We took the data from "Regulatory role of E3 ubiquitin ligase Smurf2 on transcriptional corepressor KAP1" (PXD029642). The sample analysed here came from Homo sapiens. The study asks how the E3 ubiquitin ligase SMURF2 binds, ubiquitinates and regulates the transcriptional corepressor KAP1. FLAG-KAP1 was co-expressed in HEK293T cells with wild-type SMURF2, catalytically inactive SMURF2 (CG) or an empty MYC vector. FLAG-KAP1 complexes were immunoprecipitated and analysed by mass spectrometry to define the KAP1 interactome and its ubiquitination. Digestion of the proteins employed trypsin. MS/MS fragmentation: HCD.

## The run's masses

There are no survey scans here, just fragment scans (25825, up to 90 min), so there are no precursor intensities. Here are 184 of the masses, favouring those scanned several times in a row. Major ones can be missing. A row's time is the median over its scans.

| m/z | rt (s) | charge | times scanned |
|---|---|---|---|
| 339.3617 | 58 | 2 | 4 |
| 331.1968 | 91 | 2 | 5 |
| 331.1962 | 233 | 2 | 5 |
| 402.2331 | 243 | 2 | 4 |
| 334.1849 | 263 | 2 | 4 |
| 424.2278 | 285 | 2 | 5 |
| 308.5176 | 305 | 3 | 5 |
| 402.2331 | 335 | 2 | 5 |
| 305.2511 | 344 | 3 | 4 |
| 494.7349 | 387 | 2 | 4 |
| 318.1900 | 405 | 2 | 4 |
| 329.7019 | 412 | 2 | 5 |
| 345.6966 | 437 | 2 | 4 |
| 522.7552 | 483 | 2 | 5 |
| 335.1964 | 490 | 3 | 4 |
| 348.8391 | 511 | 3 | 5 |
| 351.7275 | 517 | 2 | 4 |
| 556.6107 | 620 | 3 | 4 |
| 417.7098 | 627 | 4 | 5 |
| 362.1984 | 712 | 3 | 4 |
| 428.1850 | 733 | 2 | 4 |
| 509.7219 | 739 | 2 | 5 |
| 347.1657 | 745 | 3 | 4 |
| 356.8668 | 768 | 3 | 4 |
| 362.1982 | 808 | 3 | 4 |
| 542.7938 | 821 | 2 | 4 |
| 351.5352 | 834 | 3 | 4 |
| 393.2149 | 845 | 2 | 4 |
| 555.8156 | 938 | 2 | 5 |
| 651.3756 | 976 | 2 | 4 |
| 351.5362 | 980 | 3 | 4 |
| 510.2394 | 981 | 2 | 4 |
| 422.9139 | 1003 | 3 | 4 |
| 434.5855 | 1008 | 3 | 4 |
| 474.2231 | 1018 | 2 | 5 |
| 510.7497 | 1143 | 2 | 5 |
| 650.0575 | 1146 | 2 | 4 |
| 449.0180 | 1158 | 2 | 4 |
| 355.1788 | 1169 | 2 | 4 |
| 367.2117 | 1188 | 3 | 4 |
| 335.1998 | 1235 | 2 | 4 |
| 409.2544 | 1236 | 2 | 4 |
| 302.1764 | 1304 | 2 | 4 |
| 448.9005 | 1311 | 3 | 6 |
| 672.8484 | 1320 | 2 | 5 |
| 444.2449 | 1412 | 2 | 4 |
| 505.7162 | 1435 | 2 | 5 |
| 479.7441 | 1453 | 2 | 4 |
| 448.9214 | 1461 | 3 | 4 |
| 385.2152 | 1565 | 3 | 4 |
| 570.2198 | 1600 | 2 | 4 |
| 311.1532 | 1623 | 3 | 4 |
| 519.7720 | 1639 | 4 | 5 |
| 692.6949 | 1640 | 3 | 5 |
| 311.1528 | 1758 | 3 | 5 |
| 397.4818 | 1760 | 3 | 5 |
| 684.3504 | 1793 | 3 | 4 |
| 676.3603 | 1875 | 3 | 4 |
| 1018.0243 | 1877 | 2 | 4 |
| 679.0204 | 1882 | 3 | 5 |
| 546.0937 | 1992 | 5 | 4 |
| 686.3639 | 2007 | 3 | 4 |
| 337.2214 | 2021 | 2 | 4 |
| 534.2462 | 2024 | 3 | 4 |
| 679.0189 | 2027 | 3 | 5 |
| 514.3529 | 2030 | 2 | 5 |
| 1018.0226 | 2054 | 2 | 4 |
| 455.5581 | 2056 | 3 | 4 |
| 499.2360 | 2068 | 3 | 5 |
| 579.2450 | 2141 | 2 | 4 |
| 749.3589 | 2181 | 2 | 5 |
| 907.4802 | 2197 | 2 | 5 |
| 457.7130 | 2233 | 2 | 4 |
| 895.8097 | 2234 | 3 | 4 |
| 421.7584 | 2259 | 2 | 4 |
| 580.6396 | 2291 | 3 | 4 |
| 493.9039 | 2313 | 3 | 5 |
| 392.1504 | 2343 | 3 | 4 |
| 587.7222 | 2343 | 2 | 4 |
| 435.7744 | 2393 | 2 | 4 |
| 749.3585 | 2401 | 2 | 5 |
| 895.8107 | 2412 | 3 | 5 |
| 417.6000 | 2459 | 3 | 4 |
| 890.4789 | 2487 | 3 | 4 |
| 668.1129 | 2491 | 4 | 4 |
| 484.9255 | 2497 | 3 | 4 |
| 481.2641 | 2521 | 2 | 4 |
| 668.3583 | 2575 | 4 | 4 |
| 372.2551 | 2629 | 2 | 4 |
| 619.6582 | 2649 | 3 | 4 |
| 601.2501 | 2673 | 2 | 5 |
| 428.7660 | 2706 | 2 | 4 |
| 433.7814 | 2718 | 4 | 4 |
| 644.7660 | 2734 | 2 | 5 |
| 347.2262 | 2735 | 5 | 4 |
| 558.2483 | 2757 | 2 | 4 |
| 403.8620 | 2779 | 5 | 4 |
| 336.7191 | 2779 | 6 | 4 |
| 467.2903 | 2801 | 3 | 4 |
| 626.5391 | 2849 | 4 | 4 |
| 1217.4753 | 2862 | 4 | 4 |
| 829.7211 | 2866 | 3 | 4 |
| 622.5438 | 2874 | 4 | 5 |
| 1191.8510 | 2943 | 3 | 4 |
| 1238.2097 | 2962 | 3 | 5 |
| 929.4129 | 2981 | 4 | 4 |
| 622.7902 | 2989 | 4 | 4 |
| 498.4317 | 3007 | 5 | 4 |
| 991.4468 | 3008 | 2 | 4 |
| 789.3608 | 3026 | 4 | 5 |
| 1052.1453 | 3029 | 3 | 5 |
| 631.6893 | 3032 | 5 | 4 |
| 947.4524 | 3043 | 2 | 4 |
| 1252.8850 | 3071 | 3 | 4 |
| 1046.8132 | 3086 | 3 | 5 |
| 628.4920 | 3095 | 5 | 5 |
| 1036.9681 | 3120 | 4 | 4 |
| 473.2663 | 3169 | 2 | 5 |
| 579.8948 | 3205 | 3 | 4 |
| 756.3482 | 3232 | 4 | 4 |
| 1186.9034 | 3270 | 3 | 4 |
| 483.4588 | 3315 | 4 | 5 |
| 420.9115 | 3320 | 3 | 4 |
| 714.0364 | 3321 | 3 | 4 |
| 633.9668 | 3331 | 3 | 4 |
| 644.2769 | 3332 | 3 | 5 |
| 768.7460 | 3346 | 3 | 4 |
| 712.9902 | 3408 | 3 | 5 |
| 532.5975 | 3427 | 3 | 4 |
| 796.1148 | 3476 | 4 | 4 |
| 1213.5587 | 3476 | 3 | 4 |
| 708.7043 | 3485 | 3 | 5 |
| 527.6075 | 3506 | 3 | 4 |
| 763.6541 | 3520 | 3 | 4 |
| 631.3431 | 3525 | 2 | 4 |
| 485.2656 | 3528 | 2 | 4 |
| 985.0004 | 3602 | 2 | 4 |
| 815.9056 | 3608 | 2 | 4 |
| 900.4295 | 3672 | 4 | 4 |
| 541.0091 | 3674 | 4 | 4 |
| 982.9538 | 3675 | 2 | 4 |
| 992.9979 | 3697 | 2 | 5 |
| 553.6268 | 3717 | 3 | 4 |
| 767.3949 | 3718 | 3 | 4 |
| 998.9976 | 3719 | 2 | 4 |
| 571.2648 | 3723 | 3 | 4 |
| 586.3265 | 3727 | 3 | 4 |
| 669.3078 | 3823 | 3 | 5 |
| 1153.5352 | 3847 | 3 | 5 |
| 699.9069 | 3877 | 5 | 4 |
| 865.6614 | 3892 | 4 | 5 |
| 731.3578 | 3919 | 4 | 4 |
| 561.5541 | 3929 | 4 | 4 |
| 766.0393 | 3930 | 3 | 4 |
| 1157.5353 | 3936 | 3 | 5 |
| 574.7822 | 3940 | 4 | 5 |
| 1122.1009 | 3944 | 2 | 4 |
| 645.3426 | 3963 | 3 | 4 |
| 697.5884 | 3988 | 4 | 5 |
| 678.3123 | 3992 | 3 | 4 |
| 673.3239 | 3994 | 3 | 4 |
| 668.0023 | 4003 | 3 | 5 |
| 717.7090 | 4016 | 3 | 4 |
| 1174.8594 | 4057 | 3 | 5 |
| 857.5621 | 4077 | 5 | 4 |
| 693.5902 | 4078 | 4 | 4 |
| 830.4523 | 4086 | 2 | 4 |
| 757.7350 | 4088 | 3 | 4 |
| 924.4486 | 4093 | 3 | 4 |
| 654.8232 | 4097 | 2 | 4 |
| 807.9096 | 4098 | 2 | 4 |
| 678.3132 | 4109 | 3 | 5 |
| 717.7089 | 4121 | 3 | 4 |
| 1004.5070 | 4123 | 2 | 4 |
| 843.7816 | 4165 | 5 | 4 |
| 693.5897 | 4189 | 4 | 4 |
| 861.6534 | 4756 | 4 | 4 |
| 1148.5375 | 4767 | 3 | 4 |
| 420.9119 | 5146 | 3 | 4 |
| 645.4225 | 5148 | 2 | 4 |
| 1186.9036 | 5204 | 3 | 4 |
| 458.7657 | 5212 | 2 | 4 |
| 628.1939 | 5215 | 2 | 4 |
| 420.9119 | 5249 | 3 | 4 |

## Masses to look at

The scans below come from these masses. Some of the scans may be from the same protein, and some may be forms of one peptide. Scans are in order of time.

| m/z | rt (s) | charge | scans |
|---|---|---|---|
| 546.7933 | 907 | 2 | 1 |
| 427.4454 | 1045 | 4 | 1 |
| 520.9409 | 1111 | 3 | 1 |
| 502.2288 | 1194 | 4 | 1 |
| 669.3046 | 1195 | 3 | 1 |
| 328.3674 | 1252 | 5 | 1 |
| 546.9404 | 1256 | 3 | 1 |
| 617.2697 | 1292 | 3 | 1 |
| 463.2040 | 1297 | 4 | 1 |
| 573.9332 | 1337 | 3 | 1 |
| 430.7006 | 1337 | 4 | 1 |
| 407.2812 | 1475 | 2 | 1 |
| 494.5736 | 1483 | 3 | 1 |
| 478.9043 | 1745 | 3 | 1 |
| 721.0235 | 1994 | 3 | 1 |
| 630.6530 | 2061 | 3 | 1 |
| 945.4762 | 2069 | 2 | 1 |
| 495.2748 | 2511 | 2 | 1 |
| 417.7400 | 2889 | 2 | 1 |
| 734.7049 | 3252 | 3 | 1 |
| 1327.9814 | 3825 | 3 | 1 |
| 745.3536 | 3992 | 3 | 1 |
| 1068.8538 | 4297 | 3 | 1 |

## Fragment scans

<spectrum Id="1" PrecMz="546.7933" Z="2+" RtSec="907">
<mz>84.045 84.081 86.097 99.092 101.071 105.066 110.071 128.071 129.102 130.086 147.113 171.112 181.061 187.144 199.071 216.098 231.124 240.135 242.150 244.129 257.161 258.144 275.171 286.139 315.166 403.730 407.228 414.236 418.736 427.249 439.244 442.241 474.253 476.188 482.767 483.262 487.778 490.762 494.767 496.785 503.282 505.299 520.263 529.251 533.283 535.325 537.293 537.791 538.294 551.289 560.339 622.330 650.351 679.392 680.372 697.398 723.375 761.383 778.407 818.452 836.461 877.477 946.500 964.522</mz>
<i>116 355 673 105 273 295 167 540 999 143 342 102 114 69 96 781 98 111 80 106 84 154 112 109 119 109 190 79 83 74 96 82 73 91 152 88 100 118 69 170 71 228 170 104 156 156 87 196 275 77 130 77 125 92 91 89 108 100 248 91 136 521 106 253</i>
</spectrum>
Top candidate: SQVQDKPYK [90%]
From: Zinc finger protein 8 (ZNF8, P17098)
Interpreted peaks:
ion	m/z
y1	147.113
y3	407.228
y4	535.325
y5	650.351
y6	778.407
y7	877.477
y7 2+	439.244
b2	216.098
b3	315.166
y1-H2O	129.102
y1-NH3	130.086
y6-NH3	761.383
b2-NH3	199.071
Q-NH3 immonium	84.045
K-NH3 immonium	84.081
Q immonium	101.071

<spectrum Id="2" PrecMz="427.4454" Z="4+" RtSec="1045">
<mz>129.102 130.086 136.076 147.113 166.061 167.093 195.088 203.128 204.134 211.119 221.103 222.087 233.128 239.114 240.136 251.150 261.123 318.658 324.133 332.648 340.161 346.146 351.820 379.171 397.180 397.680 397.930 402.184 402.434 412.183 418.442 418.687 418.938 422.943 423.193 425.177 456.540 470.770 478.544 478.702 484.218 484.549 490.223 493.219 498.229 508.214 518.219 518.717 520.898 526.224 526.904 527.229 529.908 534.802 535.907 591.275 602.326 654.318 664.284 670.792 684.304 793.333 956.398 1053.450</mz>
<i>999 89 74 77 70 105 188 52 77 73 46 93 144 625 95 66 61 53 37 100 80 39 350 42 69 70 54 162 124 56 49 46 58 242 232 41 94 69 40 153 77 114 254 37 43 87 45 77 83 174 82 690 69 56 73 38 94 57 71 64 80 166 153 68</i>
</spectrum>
Top candidate: THTGEKPYT(-18.01)C(+57.02)SVC(+57.02)GK [50%] / THTGEKPYTC(+57.02)S(-18.01)VC(+57.02)GK [40%]
From: Zinc finger protein 8 (ZNF8, P17098)
Interpreted peaks, assuming the first:
ion	m/z
y1	147.113
y2	204.134
y7	793.333
y8	956.398
y8 2+	478.702
y9	1053.450
y9 2+	527.229
y10 2+	591.275
y12 2+	684.304
y12 3+	456.540
y13 3+	490.223
y14 3+	535.907
y14 4+	402.184
b2	239.114
b3	340.161
b4	397.180
b5	526.224
b6	654.318
y1-H2O	129.102
y1-NH3	130.086
y9-H2O 2+	518.219
y9-NH3 2+	518.717
b2-H2O	221.103
b4-H2O	379.171
b5-H2O	508.214
b6-H2O 2+	318.658
a2	211.119
a5	498.229
precursor-H2O 4+	422.943
precursor-NH3 4+	423.193
internal PY-CO	233.128
internal PY	261.123
internal HTGE	425.177
Y immonium	136.076
y14 4+ iso1	402.434

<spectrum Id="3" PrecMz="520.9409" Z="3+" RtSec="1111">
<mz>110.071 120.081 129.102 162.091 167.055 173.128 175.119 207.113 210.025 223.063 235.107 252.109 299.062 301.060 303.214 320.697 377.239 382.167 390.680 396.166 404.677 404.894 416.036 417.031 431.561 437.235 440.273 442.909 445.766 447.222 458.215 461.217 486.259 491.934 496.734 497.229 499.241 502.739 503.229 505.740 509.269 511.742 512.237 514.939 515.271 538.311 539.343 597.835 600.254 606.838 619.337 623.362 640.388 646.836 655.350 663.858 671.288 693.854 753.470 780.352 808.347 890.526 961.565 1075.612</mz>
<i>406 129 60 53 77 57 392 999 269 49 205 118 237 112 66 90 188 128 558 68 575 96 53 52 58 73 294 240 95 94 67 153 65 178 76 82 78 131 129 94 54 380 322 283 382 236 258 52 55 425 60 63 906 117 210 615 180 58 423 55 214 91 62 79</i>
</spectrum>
Top candidate: SFNHNAHLTVHKR [99%]
From: Zinc finger protein 8 (ZNF8, P17098)
Interpreted peaks:
ion	m/z
y1	175.119
y2	303.214
y3	440.273
y4	539.343
y5	640.388
y5 2+	320.697
y6	753.470
y6 2+	377.239
y7	890.526
y7 2+	445.766
y8	961.565
y9	1075.612
y9 2+	538.311
y10 2+	606.838
y10 3+	404.894
y11 2+	663.858
y11 3+	442.909
y12 3+	491.934
b2	235.107
b5	600.254
b6	671.288
b7	808.347
b7 2+	404.677
b8 2+	461.217
b9 2+	511.742
b12 2+	693.854
y5-NH3	623.362
y10-H2O 2+	597.835
y11-NH3 2+	655.350
b7-NH3 2+	396.166
b9-H2O 2+	502.739
b9-NH3 2+	503.229
a2	207.113
a7	780.352
precursor-H2O 3+	514.939
precursor-NH3 3+	515.271
internal NH	252.109
H immonium	110.071
F immonium	120.081

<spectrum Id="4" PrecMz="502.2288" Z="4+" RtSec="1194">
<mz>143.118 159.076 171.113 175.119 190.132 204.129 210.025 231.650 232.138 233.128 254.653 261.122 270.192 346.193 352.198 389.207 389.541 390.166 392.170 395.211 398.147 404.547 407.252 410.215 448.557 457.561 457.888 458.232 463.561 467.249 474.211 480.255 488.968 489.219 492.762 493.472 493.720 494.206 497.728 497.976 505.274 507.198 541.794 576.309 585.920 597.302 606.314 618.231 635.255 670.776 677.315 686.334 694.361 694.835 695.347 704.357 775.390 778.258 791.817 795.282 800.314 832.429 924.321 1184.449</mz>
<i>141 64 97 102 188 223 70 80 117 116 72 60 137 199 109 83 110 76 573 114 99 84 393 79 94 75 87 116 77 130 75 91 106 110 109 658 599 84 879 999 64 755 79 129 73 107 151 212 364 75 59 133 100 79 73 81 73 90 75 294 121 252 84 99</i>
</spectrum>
Top candidate: RIHTGEKPYEC(+57.02)QDC(+57.02)GR [99%]
From: Zinc finger protein 8 (ZNF8, P17098)
Interpreted peaks:
ion	m/z
y1	175.119
y2	232.138
y3	392.170
y4	507.198
y5	635.255
y6	795.282
y6 2+	398.147
y7	924.321
y9	1184.449
b2	270.192
b3	407.252
b3 2+	204.129
b4 2+	254.653
b6	694.361
b9 2+	541.794
b10 2+	606.314
b10 3+	404.547
b11 2+	686.334
b11 3+	457.888
y5-NH3	618.231
y6-NH3	778.258
y13-NH3 2+	791.817
b10-H2O 2+	597.302
b11-H2O 2+	677.315
precursor-H2O 4+	497.728
precursor-NH3 4+	497.976
internal TG	159.076
internal PY-CO	233.128
internal PY	261.122
internal IHT	352.198
internal PYE	390.166

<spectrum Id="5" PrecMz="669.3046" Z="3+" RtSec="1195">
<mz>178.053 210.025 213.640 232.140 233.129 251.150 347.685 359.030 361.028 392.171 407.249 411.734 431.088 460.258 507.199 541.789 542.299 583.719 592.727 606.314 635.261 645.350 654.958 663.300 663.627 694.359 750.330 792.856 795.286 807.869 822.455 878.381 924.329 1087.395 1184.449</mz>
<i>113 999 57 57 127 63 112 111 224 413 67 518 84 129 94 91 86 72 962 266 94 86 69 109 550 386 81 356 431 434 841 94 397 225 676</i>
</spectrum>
Same neutral mass as scan 4, in a different charge state and at about the same time. Shared peaks include scan 4's b10 2+, y2, y3, y4, y5, y6, y7 and y9.
Top candidate: RIHTGEKPYEC(+57.02)QDC(+57.02)GR [99%]
From: Zinc finger protein 8 (ZNF8, P17098)
Interpreted peaks:
ion	m/z
y2	232.140
y3	392.171
y4	507.199
y5	635.261
y6	795.286
y7	924.329
y8	1087.395
y9	1184.449
y9 2+	592.727
b3	407.249
b6	694.359
b6 2+	347.685
b7	822.455
b7 2+	411.734
b8 2+	460.258
b9 2+	541.789
b10 2+	606.314
b13 2+	807.869
y9-H2O 2+	583.719
precursor-H2O 3+	663.300
precursor-NH3 3+	663.627
internal IH	251.150

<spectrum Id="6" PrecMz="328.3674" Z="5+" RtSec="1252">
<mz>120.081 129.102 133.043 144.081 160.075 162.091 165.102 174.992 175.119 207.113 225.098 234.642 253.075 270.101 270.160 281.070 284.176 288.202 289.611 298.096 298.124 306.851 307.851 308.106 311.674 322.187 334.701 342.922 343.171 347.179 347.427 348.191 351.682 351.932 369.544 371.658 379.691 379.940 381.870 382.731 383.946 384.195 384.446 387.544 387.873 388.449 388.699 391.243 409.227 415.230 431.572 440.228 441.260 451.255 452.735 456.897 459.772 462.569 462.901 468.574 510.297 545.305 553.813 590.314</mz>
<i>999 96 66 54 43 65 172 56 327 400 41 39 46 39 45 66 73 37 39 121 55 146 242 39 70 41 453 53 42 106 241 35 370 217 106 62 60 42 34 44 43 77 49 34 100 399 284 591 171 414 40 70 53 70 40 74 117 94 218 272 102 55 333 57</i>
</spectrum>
Top candidate: SFC(+57.02)HSTHLTVHRR [99%]
From: Zinc finger protein 8 (ZNF8, P17098)
Interpreted peaks:
ion	m/z
y1	175.119
y3 2+	234.642
y4 2+	284.176
y5 2+	334.701
y6 2+	391.243
y7 2+	459.772
y7 3+	306.851
y8 2+	510.297
y9 2+	553.813
y9 3+	369.544
y10 3+	415.230
y11 3+	468.574
y3-NH3	451.255
y6-NH3 2+	382.731
y9-NH3 2+	545.305
a2	207.113
internal HS	225.098
internal C(+57.02)H-CO	270.101
internal C(+57.02)H	298.096
internal FC(+57.02)	308.106
F immonium	120.081
C(cam) immonium	133.043

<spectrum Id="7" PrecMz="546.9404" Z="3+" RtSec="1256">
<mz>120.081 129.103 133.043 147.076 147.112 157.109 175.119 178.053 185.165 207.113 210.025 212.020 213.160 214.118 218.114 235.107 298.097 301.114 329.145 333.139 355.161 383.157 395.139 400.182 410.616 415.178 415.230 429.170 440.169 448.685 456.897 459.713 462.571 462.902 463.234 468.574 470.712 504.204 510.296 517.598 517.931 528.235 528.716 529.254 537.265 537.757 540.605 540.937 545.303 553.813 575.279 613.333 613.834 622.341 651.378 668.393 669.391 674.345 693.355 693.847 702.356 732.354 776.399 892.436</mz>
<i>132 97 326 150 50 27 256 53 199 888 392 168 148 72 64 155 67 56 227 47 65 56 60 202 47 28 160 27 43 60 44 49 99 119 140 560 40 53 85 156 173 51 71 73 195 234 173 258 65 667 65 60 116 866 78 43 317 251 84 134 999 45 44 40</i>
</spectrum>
Top candidate: SFC(+57.02)HSTHLTVHRR as its M+1 isotope [99%]
From: Zinc finger protein 8 (ZNF8, P17098)
Interpreted peaks:
ion	m/z
y1	175.119
y5	668.393
y8 2+	510.296
y9 2+	553.813
y10 2+	622.341
y10 3+	415.230
y11 2+	702.356
y11 3+	468.574
y12 3+	517.598
b2	235.107
b3	395.139
b7 2+	429.170
b12 2+	732.354
y1-H2O	157.109
y9-NH3 2+	545.303
y10-H2O 2+	613.333
y10-NH3 2+	613.834
y11-H2O 2+	693.355
y11-NH3 2+	693.847
b5-H2O 2+	301.114
a2	207.113
precursor-H2O 3+	540.605
precursor-NH3 3+	540.937
internal C(+57.02)H	298.097
F immonium	120.081
C(cam) immonium	133.043
y12 3+ iso1	517.931
y5 iso1	669.391

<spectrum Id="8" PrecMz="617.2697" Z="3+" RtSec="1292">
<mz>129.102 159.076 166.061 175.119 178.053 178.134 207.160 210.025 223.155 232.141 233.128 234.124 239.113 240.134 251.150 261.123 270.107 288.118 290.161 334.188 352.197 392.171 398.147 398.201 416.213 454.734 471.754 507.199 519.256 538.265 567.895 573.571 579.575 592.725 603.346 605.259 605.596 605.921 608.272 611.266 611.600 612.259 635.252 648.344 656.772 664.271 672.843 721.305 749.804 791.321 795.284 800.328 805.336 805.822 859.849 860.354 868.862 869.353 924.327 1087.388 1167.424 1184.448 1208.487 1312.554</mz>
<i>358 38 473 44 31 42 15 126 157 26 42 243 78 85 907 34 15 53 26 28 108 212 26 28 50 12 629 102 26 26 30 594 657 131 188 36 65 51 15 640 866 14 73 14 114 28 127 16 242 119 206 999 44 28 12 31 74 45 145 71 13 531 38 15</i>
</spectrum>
Relative to scan 4, the neutral mass is about 156.10 Da lighter. Recurring here: that scan's y2, y3, y4, y5, y6, y6 2+, y7 and y9. Moved by the same mass, divided by the ion's charge: that scan's b3 to 251.150 (b2 here), b6 to 538.265 (b5 here), b11 2+ to 608.272 (b10 2+ here).
Top candidate: IHTGEKPYEC(+57.02)QDC(+57.02)GR [98%]
From: Zinc finger protein 8 (ZNF8, P17098)
Interpreted peaks:
ion	m/z
y1	175.119
y2	232.141
y3	392.171
y4	507.199
y5	635.252
y6	795.284
y6 2+	398.147
y7	924.327
y8	1087.388
y9	1184.448
y9 2+	592.725
y10	1312.554
y10 2+	656.772
y11 2+	721.305
y12 2+	749.804
y13 2+	800.328
y14 2+	868.862
y14 3+	579.575
b2	251.150
b3	352.197
b5	538.265
b10 2+	608.272
y9-NH3	1167.424
y13-H2O 2+	791.321
y14-H2O 2+	859.849
y14-NH3 2+	860.354
b3-H2O	334.188
b6-H2O	648.344
b8-H2O 2+	454.734
b9-H2O 2+	519.256
a2	223.155
precursor-H2O 3+	611.266
precursor-NH3 3+	611.600
internal TG	159.076
internal PY-CO	233.128
internal HT	239.113
internal PY	261.123
internal TGE-H2O	270.107
internal TGE	288.118
internal TGEK	416.213

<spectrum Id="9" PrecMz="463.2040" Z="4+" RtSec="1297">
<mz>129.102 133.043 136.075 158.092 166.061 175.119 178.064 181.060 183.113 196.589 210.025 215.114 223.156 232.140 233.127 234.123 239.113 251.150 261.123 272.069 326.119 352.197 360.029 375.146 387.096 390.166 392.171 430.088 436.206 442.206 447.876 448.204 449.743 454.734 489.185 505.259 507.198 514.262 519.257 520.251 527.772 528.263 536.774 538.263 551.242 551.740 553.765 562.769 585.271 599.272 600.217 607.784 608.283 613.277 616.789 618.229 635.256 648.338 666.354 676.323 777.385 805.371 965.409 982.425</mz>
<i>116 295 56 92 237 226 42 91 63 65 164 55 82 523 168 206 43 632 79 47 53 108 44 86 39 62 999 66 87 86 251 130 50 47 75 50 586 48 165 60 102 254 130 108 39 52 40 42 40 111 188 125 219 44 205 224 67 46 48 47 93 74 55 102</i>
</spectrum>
The same neutral mass as scan 8, at another charge and at about the same time. The peaks in common include that scan's b2, b3, b5, y1, y2, y3, y4 and y5.
Top candidate: IHTGEKPYEC(+57.02)QDC(+57.02)GR [99%]
From: Zinc finger protein 8 (ZNF8, P17098)
Interpreted peaks:
ion	m/z
y1	175.119
y2	232.140
y3	392.171
y3 2+	196.589
y4	507.198
y5	635.256
b2	251.150
b3	352.197
b5	538.263
b6	666.354
b9 2+	528.263
y1-NH3	158.092
y2-NH3	215.114
y3-NH3	375.146
y4-H2O	489.185
y5-NH3	618.229
b5-H2O	520.251
b8-H2O 2+	454.734
b9-H2O 2+	519.257
b10-H2O 2+	599.272
a2	223.156
internal PY-CO	233.127
internal HT	239.113
internal PY	261.123
internal PYE	390.166
C(cam) immonium	133.043
Y immonium	136.075

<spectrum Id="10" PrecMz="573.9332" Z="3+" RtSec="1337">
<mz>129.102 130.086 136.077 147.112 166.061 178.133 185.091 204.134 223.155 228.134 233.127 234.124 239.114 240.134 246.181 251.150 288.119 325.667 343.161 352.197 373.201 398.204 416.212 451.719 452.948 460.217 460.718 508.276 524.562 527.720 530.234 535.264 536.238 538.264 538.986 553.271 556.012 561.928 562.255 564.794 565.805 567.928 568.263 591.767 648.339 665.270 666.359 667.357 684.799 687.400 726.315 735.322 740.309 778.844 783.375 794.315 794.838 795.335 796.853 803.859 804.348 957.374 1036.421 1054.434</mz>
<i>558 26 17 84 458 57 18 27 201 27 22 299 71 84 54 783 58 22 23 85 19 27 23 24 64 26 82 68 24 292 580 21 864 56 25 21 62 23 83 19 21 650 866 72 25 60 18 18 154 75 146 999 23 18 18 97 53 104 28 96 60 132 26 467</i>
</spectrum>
Top candidate: IHTGEKPYAC(+57.02)GQC(+57.02)AK [90%]
From: Zinc finger protein 835 (ZNF835, Q9Y2P0)
Interpreted peaks:
ion	m/z
y1	147.112
y7	794.315
y8	957.374
y9	1054.434
y9 2+	527.720
y10 2+	591.767
y12 2+	684.799
y13 2+	735.322
y14 2+	803.859
y14 3+	536.238
b2	251.150
b3	352.197
b5	538.264
b6	666.359
y1-H2O	129.102
y1-NH3	130.086
y13-H2O 2+	726.315
y14-H2O 2+	794.838
y14-NH3 2+	795.335
b6-H2O	648.339
b7-H2O 2+	373.201
b14-NH3 2+	778.844
a2	223.155
precursor-H2O 3+	567.928
precursor-NH3 3+	568.263
internal HT	239.114
internal TGEK	416.212
Y immonium	136.077

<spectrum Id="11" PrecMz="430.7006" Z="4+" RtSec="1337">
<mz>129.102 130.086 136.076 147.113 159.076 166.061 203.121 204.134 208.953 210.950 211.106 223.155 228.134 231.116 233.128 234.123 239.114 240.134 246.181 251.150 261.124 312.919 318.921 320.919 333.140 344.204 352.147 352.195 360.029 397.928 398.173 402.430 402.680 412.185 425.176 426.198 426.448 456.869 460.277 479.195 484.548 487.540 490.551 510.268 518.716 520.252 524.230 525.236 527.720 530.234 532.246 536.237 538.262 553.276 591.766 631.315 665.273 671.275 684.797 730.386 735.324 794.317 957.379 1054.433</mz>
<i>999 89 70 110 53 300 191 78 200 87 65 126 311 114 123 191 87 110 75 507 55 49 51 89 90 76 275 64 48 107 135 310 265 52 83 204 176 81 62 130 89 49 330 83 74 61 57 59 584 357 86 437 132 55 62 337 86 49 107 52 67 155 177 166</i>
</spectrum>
Same neutral mass as scan 10, at another charge and at about the same time. The peaks in common include scan 10's y7, y8, y9, y9 2+, y10 2+, y12 2+, y13 2+ and y14 3+.
Top candidate: IHTGEKPYAC(+57.02)GQC(+57.02)AK [90%]
From: Zinc finger protein 835 (ZNF835, Q9Y2P0)
Interpreted peaks:
ion	m/z
y1	147.113
y7	794.317
y8	957.379
y8 2+	479.195
y9	1054.433
y9 2+	527.720
y10 2+	591.766
y12 2+	684.797
y12 3+	456.869
y13 2+	735.324
y13 3+	490.551
y14 3+	536.237
y14 4+	402.430
b2	251.150
b3	352.195
b5	538.262
b14 3+	525.236
y1-H2O	129.102
y1-NH3	130.086
b5-H2O	520.252
a2	223.155
precursor-H2O 4+	426.198
precursor-NH3 4+	426.448
internal HTGE	425.176
Y immonium	136.076
y14 4+ iso1	402.680

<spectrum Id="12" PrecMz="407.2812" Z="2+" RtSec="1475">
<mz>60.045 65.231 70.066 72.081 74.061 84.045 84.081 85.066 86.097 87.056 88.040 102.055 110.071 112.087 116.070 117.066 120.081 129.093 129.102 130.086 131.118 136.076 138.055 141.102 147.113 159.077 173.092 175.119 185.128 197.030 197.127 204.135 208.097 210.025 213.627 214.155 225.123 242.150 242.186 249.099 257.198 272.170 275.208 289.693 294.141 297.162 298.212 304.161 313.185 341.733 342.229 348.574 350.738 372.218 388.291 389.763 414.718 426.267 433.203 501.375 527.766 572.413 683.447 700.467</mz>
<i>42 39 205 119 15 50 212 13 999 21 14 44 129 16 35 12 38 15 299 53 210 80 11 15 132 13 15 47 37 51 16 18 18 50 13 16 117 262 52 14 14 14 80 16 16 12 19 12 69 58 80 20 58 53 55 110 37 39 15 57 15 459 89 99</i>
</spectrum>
Top candidate: LQAIIKK [99%]
From: Reticulocalbin-2 (RCN2, Q14257)
Interpreted peaks:
ion	m/z
y1	147.113
y2	275.208
y3	388.291
y4	501.375
y5	572.413
y6	700.467
y6 2+	350.738
b2	242.150
b3	313.185
b4	426.267
y1-H2O	129.102
y1-NH3	130.086
y2-H2O	257.198
y6-NH3	683.447
y6-NH3 2+	342.229
b2-NH3	225.123
a2	214.155
internal AI	185.128
internal IK	242.186
internal AII	298.212
Q-NH3 immonium	84.045
K-NH3 immonium	84.081
L/I immonium	86.097

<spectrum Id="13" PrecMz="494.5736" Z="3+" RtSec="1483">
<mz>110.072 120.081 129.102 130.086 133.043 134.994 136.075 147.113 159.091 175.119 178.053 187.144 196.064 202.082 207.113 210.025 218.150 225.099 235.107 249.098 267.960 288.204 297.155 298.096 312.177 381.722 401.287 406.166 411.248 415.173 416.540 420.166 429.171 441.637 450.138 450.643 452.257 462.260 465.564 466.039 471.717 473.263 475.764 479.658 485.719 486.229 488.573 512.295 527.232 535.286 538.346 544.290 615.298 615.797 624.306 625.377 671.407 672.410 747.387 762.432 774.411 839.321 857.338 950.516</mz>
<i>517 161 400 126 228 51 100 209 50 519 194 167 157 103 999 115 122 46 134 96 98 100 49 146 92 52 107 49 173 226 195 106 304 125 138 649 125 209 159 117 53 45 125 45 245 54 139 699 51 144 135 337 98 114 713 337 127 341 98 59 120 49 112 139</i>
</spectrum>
Compared with scan 6, this peptide measures about 156.10 Da lighter. Recurring here: that scan's y1. Shifted by that mass, divided by the ion's charge: that scan's y7 2+ to 381.722 (y6 2+ here), y9 2+ to 475.764 (y8 2+ here), y11 3+ to 416.540 (y10 3+ here).
Top candidate: SFC(+57.02)HSTHLTVHR [99%]
From: Zinc finger protein 8 (ZNF8, P17098)
Interpreted peaks:
ion	m/z
y1	175.119
y2	312.177
y3	411.248
y4	512.295
y5	625.377
y6	762.432
y6 2+	381.722
y8	950.516
y8 2+	475.764
y9 2+	544.290
y10 2+	624.306
y10 3+	416.540
y11 3+	465.564
b2	235.107
b7	857.338
b7 2+	429.171
b8 2+	485.719
y9-H2O 2+	535.286
y10-H2O 2+	615.298
y10-NH3 2+	615.797
b7-H2O	839.321
b7-H2O 2+	420.166
b9-H2O 2+	527.232
a2	207.113
precursor-H2O 3+	488.573
internal HS	225.099
internal C(+57.02)H	298.096
H immonium	110.072
F immonium	120.081
C(cam) immonium	133.043

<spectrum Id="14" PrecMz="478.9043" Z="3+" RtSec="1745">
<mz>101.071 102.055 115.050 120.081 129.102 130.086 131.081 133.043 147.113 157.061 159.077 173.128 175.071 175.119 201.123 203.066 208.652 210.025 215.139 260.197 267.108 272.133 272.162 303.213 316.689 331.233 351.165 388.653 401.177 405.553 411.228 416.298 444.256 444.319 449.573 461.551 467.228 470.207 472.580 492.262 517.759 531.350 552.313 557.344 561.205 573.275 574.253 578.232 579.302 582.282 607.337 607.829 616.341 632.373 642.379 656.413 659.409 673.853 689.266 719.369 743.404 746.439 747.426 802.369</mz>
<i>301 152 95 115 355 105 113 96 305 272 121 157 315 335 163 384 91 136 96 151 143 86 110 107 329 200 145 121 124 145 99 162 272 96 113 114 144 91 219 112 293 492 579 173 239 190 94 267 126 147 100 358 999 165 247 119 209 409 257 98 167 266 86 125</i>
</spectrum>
Top candidate: DREC(+57.02)QSQSLALK [99%]
From: Zinc finger protein 8 (ZNF8, P17098)
Interpreted peaks:
ion	m/z
y1	147.113
y2	260.197
y3	331.233
y4	444.319
y5	531.350
y6	659.409
y7	746.439
y9 2+	517.759
y10 2+	582.282
b2	272.133
b3	401.177
b4	561.205
b5	689.266
b6 2+	388.653
y1-H2O	129.102
y1-NH3	130.086
y6-NH3	642.379
y10-H2O 2+	573.275
internal SLA	272.162
Q immonium	101.071
E immonium	102.055
C(cam) immonium	133.043

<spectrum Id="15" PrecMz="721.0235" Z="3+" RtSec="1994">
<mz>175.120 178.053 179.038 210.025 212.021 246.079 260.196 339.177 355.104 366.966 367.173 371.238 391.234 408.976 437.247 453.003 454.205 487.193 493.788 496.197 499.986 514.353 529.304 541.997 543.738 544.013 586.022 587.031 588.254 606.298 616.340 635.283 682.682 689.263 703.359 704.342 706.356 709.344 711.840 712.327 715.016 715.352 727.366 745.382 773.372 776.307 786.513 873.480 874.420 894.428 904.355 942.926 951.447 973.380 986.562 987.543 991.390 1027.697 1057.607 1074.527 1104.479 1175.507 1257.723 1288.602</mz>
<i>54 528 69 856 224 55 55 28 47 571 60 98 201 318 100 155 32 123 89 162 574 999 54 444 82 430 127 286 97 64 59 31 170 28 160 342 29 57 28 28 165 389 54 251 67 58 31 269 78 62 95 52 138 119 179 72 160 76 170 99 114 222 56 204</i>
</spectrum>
Relative to scan 14, this peptide measures about 726.36 Da heavier. The peaks in common include that scan's b5 and y2. Shifted by that mass: scan 14's y1 to 873.480 (y7 here), y3 to 1057.607 (y9 here), y5 to 1257.723 (y11 here).
Top candidate: DREC(+57.02)QSQSLALKEQNNLK [99%]
From: Zinc finger protein 8 (ZNF8, P17098)
Interpreted peaks:
ion	m/z
y2	260.196
y5	616.340
y6	745.382
y7	873.480
y7 2+	437.247
y8	986.562
y8 2+	493.788
y9	1057.607
y9 2+	529.304
y11	1257.723
y17 3+	682.682
b5	689.263
b6	776.307
b7	904.355
b8	991.390
b8 2+	496.197
b9	1104.479
b10	1175.507
b10 2+	588.254
b11	1288.602
b13 2+	773.372
b15 2+	894.428
b16 2+	951.447
y6-H2O	727.366
b8-H2O	973.380
b8-H2O 2+	487.193
b9-H2O 2+	543.738
b16-NH3 2+	942.926
precursor-H2O 3+	715.016
precursor-NH3 3+	715.352

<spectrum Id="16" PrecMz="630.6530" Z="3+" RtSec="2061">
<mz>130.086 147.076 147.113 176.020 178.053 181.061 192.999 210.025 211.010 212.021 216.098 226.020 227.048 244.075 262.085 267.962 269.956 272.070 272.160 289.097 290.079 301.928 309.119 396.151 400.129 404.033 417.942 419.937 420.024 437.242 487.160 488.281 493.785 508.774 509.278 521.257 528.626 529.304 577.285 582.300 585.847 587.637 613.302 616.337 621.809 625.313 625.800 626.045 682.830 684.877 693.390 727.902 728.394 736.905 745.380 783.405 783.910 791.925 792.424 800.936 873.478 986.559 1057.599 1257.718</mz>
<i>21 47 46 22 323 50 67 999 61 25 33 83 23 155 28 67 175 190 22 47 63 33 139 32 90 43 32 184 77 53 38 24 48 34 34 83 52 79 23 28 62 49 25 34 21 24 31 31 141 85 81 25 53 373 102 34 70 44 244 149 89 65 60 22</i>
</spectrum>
Against scan 15, this peptide measures about 271.11 Da lighter. Shared peaks include scan 15's y6, y7, y7 2+, y8, y8 2+, y9, y9 2+ and y11.
Top candidate: EC(+57.02)QSQSLALKEQNNLK [99%]
From: Zinc finger protein 8 (ZNF8, P17098)
Interpreted peaks:
ion	m/z
y1	147.113
y4	488.281
y5	616.337
y6	745.380
y7	873.478
y7 2+	437.242
y8	986.559
y8 2+	493.785
y9	1057.599
y9 2+	529.304
y10 2+	585.847
y11	1257.718
y12 2+	693.390
y13 2+	736.905
y14 2+	800.936
y15 3+	587.637
b2	290.079
y1-NH3	130.086
y12-NH3 2+	684.877
y13-H2O 2+	727.902
y13-NH3 2+	728.394
y14-H2O 2+	791.925
y14-NH3 2+	792.424
b2-H2O	272.070
b3-H2O	400.129
b4-H2O	487.160
a2	262.085
internal SLA	272.160

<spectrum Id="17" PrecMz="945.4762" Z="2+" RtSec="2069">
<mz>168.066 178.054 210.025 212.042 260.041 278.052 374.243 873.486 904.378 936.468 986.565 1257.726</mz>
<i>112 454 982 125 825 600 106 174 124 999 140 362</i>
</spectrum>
Same neutral mass as scan 16, in a different charge state and at about the same time. Shared peaks include that scan's y7, y8 and y11.
Top candidate: EC(+57.02)QSQSLALKEQNNLK [90%]
From: Zinc finger protein 8 (ZNF8, P17098)
Interpreted peaks:
ion	m/z
y3	374.243
y7	873.486
y8	986.565
y11	1257.726
precursor-H2O 2+	936.468

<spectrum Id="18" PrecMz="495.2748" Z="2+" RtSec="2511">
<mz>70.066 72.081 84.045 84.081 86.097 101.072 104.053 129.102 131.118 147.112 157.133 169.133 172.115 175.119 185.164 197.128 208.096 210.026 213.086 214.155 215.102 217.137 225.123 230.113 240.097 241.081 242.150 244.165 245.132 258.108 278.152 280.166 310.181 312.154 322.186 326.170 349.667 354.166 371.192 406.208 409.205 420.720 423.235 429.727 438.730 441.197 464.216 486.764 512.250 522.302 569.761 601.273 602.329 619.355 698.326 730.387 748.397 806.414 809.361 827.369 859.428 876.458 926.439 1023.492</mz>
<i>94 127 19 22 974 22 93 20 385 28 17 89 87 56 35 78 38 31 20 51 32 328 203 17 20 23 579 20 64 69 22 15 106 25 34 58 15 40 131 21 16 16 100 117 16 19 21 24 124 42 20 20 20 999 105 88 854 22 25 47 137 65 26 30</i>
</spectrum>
Top candidate: LQEPVTFR [99%]
From: Zinc finger protein 8 (ZNF8, P17098)
Interpreted peaks:
ion	m/z
y1	175.119
y2	322.186
y3	423.235
y4	522.302
y5	619.355
y5 2+	310.181
y6	748.397
y7	876.458
y7 2+	438.730
b2	242.150
b3	371.192
y3-NH3	406.208
y5-NH3	602.329
y6-H2O	730.387
y7-NH3	859.428
y7-H2O 2+	429.727
b2-NH3	225.123
b3-NH3	354.166
a2	214.155
precursor-NH3 2+	486.764
internal PV-CO	169.133
internal PV	197.128
internal QE-CO	230.113
internal QE-H2O	240.097
internal QE	258.108
internal EPV	326.170
P immonium	70.066
V immonium	72.081
E-H2O immonium	84.045
L/I immonium	86.097
Q immonium	101.072
Another precursor seems to contribute: MIVDPVEPHGEMK (3+, m/z 494.58): y1 147.112, b2 245.132, y2 278.152, y4 464.216, y5 601.273, y6 698.326, y7 827.369, y8 926.439, y9 1023.492

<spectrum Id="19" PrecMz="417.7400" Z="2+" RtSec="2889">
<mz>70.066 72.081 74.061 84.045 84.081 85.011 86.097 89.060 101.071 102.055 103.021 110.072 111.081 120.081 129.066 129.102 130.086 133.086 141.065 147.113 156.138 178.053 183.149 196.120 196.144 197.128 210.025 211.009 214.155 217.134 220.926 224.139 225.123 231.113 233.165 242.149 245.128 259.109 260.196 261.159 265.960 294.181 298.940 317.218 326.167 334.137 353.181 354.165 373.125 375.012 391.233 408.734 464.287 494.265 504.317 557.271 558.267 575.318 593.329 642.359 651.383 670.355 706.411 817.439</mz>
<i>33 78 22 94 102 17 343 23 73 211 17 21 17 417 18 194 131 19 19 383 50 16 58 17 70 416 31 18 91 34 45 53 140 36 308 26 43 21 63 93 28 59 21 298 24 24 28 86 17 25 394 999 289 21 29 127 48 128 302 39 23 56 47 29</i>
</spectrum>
Top candidate: QLEFGLK [99%]
From: Zinc finger protein 8 (ZNF8, P17098)
Interpreted peaks:
ion	m/z
y1	147.113
y2	260.196
y3	317.218
y4	464.287
y5	593.329
y6	706.411
b2	242.149
y1-H2O	129.102
y1-NH3	130.086
y5-H2O	575.318
b2-H2O	224.139
b2-NH3	225.123
b3-H2O	353.181
b3-NH3	354.165
b5-H2O	557.271
b6-H2O	670.355
a1	101.071
a2	214.155
precursor-H2O 2+	408.734
internal EFG	334.137
E-H2O immonium	84.045
K-NH3 immonium	84.081
L/I immonium	86.097
E immonium	102.055
F immonium	120.081

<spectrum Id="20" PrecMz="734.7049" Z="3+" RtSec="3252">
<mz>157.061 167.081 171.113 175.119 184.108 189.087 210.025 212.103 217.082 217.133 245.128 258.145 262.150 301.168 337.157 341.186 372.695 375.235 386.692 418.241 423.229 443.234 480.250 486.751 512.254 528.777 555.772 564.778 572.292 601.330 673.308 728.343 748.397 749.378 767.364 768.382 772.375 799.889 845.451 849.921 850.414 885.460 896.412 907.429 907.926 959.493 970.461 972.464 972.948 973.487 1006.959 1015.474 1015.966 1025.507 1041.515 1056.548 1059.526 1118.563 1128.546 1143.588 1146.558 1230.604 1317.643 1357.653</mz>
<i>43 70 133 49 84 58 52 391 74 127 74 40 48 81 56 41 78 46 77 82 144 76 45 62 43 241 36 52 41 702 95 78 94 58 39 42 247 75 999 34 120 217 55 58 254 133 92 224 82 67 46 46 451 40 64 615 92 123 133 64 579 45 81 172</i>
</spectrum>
Top candidate: LRENC(+57.02)VLSSSPNPFPEISR [99%]
From: Zinc finger protein 8 (ZNF8, P17098)
Interpreted peaks:
ion	m/z
y1	175.119
y2	262.150
y3	375.235
y5	601.330
y5 2+	301.168
y6	748.397
y7	845.451
y7 2+	423.229
y8	959.493
y8 2+	480.250
y9	1056.548
y9 2+	528.777
y10	1143.588
y10 2+	572.292
y11	1230.604
y12	1317.643
b5	673.308
b5 2+	337.157
b6	772.375
b6 2+	386.692
b7	885.460
b7 2+	443.234
b8 2+	486.751
b9	1059.526
b10	1146.558
b12	1357.653
b15 2+	849.921
b9-H2O	1041.515
b10-H2O	1128.546
b10-H2O 2+	564.778
a10	1118.563
internal PN-CO	184.108
internal PN	212.103
internal PF-CO	217.133
internal PF	245.128
Another precursor seems to contribute: GLSEDTTEETLKESFDGSVR (3+, m/z 734.01): b2 171.113, b3 258.145, y4 418.241, y7 767.364, y8 896.412

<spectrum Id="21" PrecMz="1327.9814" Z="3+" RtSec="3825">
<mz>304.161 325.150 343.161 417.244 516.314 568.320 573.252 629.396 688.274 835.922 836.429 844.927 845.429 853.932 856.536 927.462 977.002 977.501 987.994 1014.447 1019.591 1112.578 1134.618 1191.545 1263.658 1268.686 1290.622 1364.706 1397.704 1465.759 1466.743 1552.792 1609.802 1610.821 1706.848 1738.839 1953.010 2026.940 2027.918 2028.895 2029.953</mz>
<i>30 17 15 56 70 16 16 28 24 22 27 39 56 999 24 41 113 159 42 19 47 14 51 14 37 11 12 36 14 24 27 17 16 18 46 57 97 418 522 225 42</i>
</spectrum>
Top candidate: none found

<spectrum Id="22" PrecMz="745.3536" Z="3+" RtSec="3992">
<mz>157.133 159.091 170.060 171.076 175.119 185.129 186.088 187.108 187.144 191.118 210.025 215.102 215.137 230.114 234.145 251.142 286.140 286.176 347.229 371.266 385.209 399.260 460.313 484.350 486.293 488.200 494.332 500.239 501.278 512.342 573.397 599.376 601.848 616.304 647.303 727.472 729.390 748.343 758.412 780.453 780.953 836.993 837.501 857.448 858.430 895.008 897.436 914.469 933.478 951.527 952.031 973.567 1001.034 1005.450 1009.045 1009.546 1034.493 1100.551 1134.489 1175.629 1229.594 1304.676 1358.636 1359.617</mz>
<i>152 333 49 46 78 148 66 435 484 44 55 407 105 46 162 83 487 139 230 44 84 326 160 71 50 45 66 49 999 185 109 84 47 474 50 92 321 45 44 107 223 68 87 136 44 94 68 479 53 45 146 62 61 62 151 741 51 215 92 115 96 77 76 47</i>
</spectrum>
Top candidate: DVAVDFTQEEWGQLDPTQR [99%]
From: Zinc finger protein 8 (ZNF8, P17098)
Interpreted peaks:
ion	m/z
y1	175.119
y4	501.278
y4 2+	251.142
y5	616.304
y6	729.390
y7	857.448
y8	914.469
y9	1100.551
y10	1229.594
y11	1358.636
b2	215.102
b3	286.140
b4	385.209
b5	500.239
b6	647.303
b7	748.343
b9	1005.450
b10	1134.489
y8-NH3	897.436
a2	187.108
internal GQ	186.088
internal TQ	230.114
internal TQEE	488.200
W immonium	159.091

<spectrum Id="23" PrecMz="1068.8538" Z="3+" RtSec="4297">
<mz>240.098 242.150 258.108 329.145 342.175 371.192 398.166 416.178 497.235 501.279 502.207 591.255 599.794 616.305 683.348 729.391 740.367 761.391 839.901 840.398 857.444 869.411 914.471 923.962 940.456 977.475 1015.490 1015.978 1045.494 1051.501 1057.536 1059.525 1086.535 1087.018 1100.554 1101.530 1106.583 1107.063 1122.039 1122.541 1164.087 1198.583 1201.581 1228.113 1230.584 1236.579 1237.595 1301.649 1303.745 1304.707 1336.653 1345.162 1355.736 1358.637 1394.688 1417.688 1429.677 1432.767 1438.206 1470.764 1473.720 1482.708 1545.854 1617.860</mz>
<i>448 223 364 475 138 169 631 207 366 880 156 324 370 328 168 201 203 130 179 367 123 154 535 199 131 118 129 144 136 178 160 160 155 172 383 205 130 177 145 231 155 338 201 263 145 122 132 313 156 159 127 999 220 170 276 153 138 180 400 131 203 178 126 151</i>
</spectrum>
Relative to scan 22, the neutral mass is about 970.50 Da heavier. Recurring here: that scan's y4, y5, y6, y7, y8, y9 and y11. Moved by the same mass: scan 22's b4 to 1355.736 (b12 here), b5 to 1470.764 (b13 here).
Top candidate: LQEPVTFRDVAVDFTQEEWGQLDPTQR [90%]
From: Zinc finger protein 8 (ZNF8, P17098)
Interpreted peaks:
ion	m/z
y4	501.279
y5	616.305
y6	729.391
y7	857.444
y8	914.471
y9	1100.554
y11	1358.637
y24 2+	1417.688
b2	242.150
b3	371.192
b12	1355.736
b13	1470.764
b16 2+	923.962
y18-NH3 2+	1051.501

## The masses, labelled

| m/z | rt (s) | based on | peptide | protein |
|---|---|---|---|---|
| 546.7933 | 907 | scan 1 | SQVQDKPYK | ZNF8 |
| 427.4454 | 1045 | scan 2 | THTGEKPYT(-18.01)C(+57.02)SVC(+57.02)GK (site uncertain) | ZNF8 |
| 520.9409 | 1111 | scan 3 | SFNHNAHLTVHKR | ZNF8 |
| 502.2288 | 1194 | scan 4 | RIHTGEKPYEC(+57.02)QDC(+57.02)GR | ZNF8 |
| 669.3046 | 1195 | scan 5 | RIHTGEKPYEC(+57.02)QDC(+57.02)GR | ZNF8 |
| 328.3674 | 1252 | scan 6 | SFC(+57.02)HSTHLTVHRR | ZNF8 |
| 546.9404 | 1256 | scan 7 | SFC(+57.02)HSTHLTVHRR as its M+1 isotope | ZNF8 |
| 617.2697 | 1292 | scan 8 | IHTGEKPYEC(+57.02)QDC(+57.02)GR | ZNF8 |
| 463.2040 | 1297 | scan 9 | IHTGEKPYEC(+57.02)QDC(+57.02)GR | ZNF8 |
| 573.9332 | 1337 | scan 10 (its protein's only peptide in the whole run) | IHTGEKPYAC(+57.02)GQC(+57.02)AK | ZNF835 (rests on one peptide) |
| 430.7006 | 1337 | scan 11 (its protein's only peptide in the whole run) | IHTGEKPYAC(+57.02)GQC(+57.02)AK | ZNF835 (rests on one peptide) |
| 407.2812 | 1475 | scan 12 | LQAIIKK | RCN2 |
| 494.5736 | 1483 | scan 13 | SFC(+57.02)HSTHLTVHR | ZNF8 |
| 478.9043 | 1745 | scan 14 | DREC(+57.02)QSQSLALK | ZNF8 |
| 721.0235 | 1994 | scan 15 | DREC(+57.02)QSQSLALKEQNNLK | ZNF8 |
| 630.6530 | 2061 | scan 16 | EC(+57.02)QSQSLALKEQNNLK | ZNF8 |
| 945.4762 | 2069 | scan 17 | EC(+57.02)QSQSLALKEQNNLK | ZNF8 |
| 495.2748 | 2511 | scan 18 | LQEPVTFR | ZNF8 |
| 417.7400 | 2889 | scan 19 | QLEFGLK | ZNF8 |
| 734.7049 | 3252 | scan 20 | LRENC(+57.02)VLSSSPNPFPEISR | ZNF8 |
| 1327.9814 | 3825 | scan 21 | unlabelled | - |
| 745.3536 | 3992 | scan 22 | DVAVDFTQEEWGQLDPTQR | ZNF8 |
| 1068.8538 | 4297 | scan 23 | LQEPVTFRDVAVDFTQEEWGQLDPTQR | ZNF8 |

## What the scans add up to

- Scans 1, 2, 3, 4, 5, 6, 7, 8, 9, 13, 14, 15, 16, 17, 18, 19, 20, 22 and 23: 15 peptides of Zinc finger protein 8 (ZNF8, P17098). These scans cover residues 21-47, 140-164, 178-196, 250-258, 265-277, 321-348 and 362-376 of its 575 residues.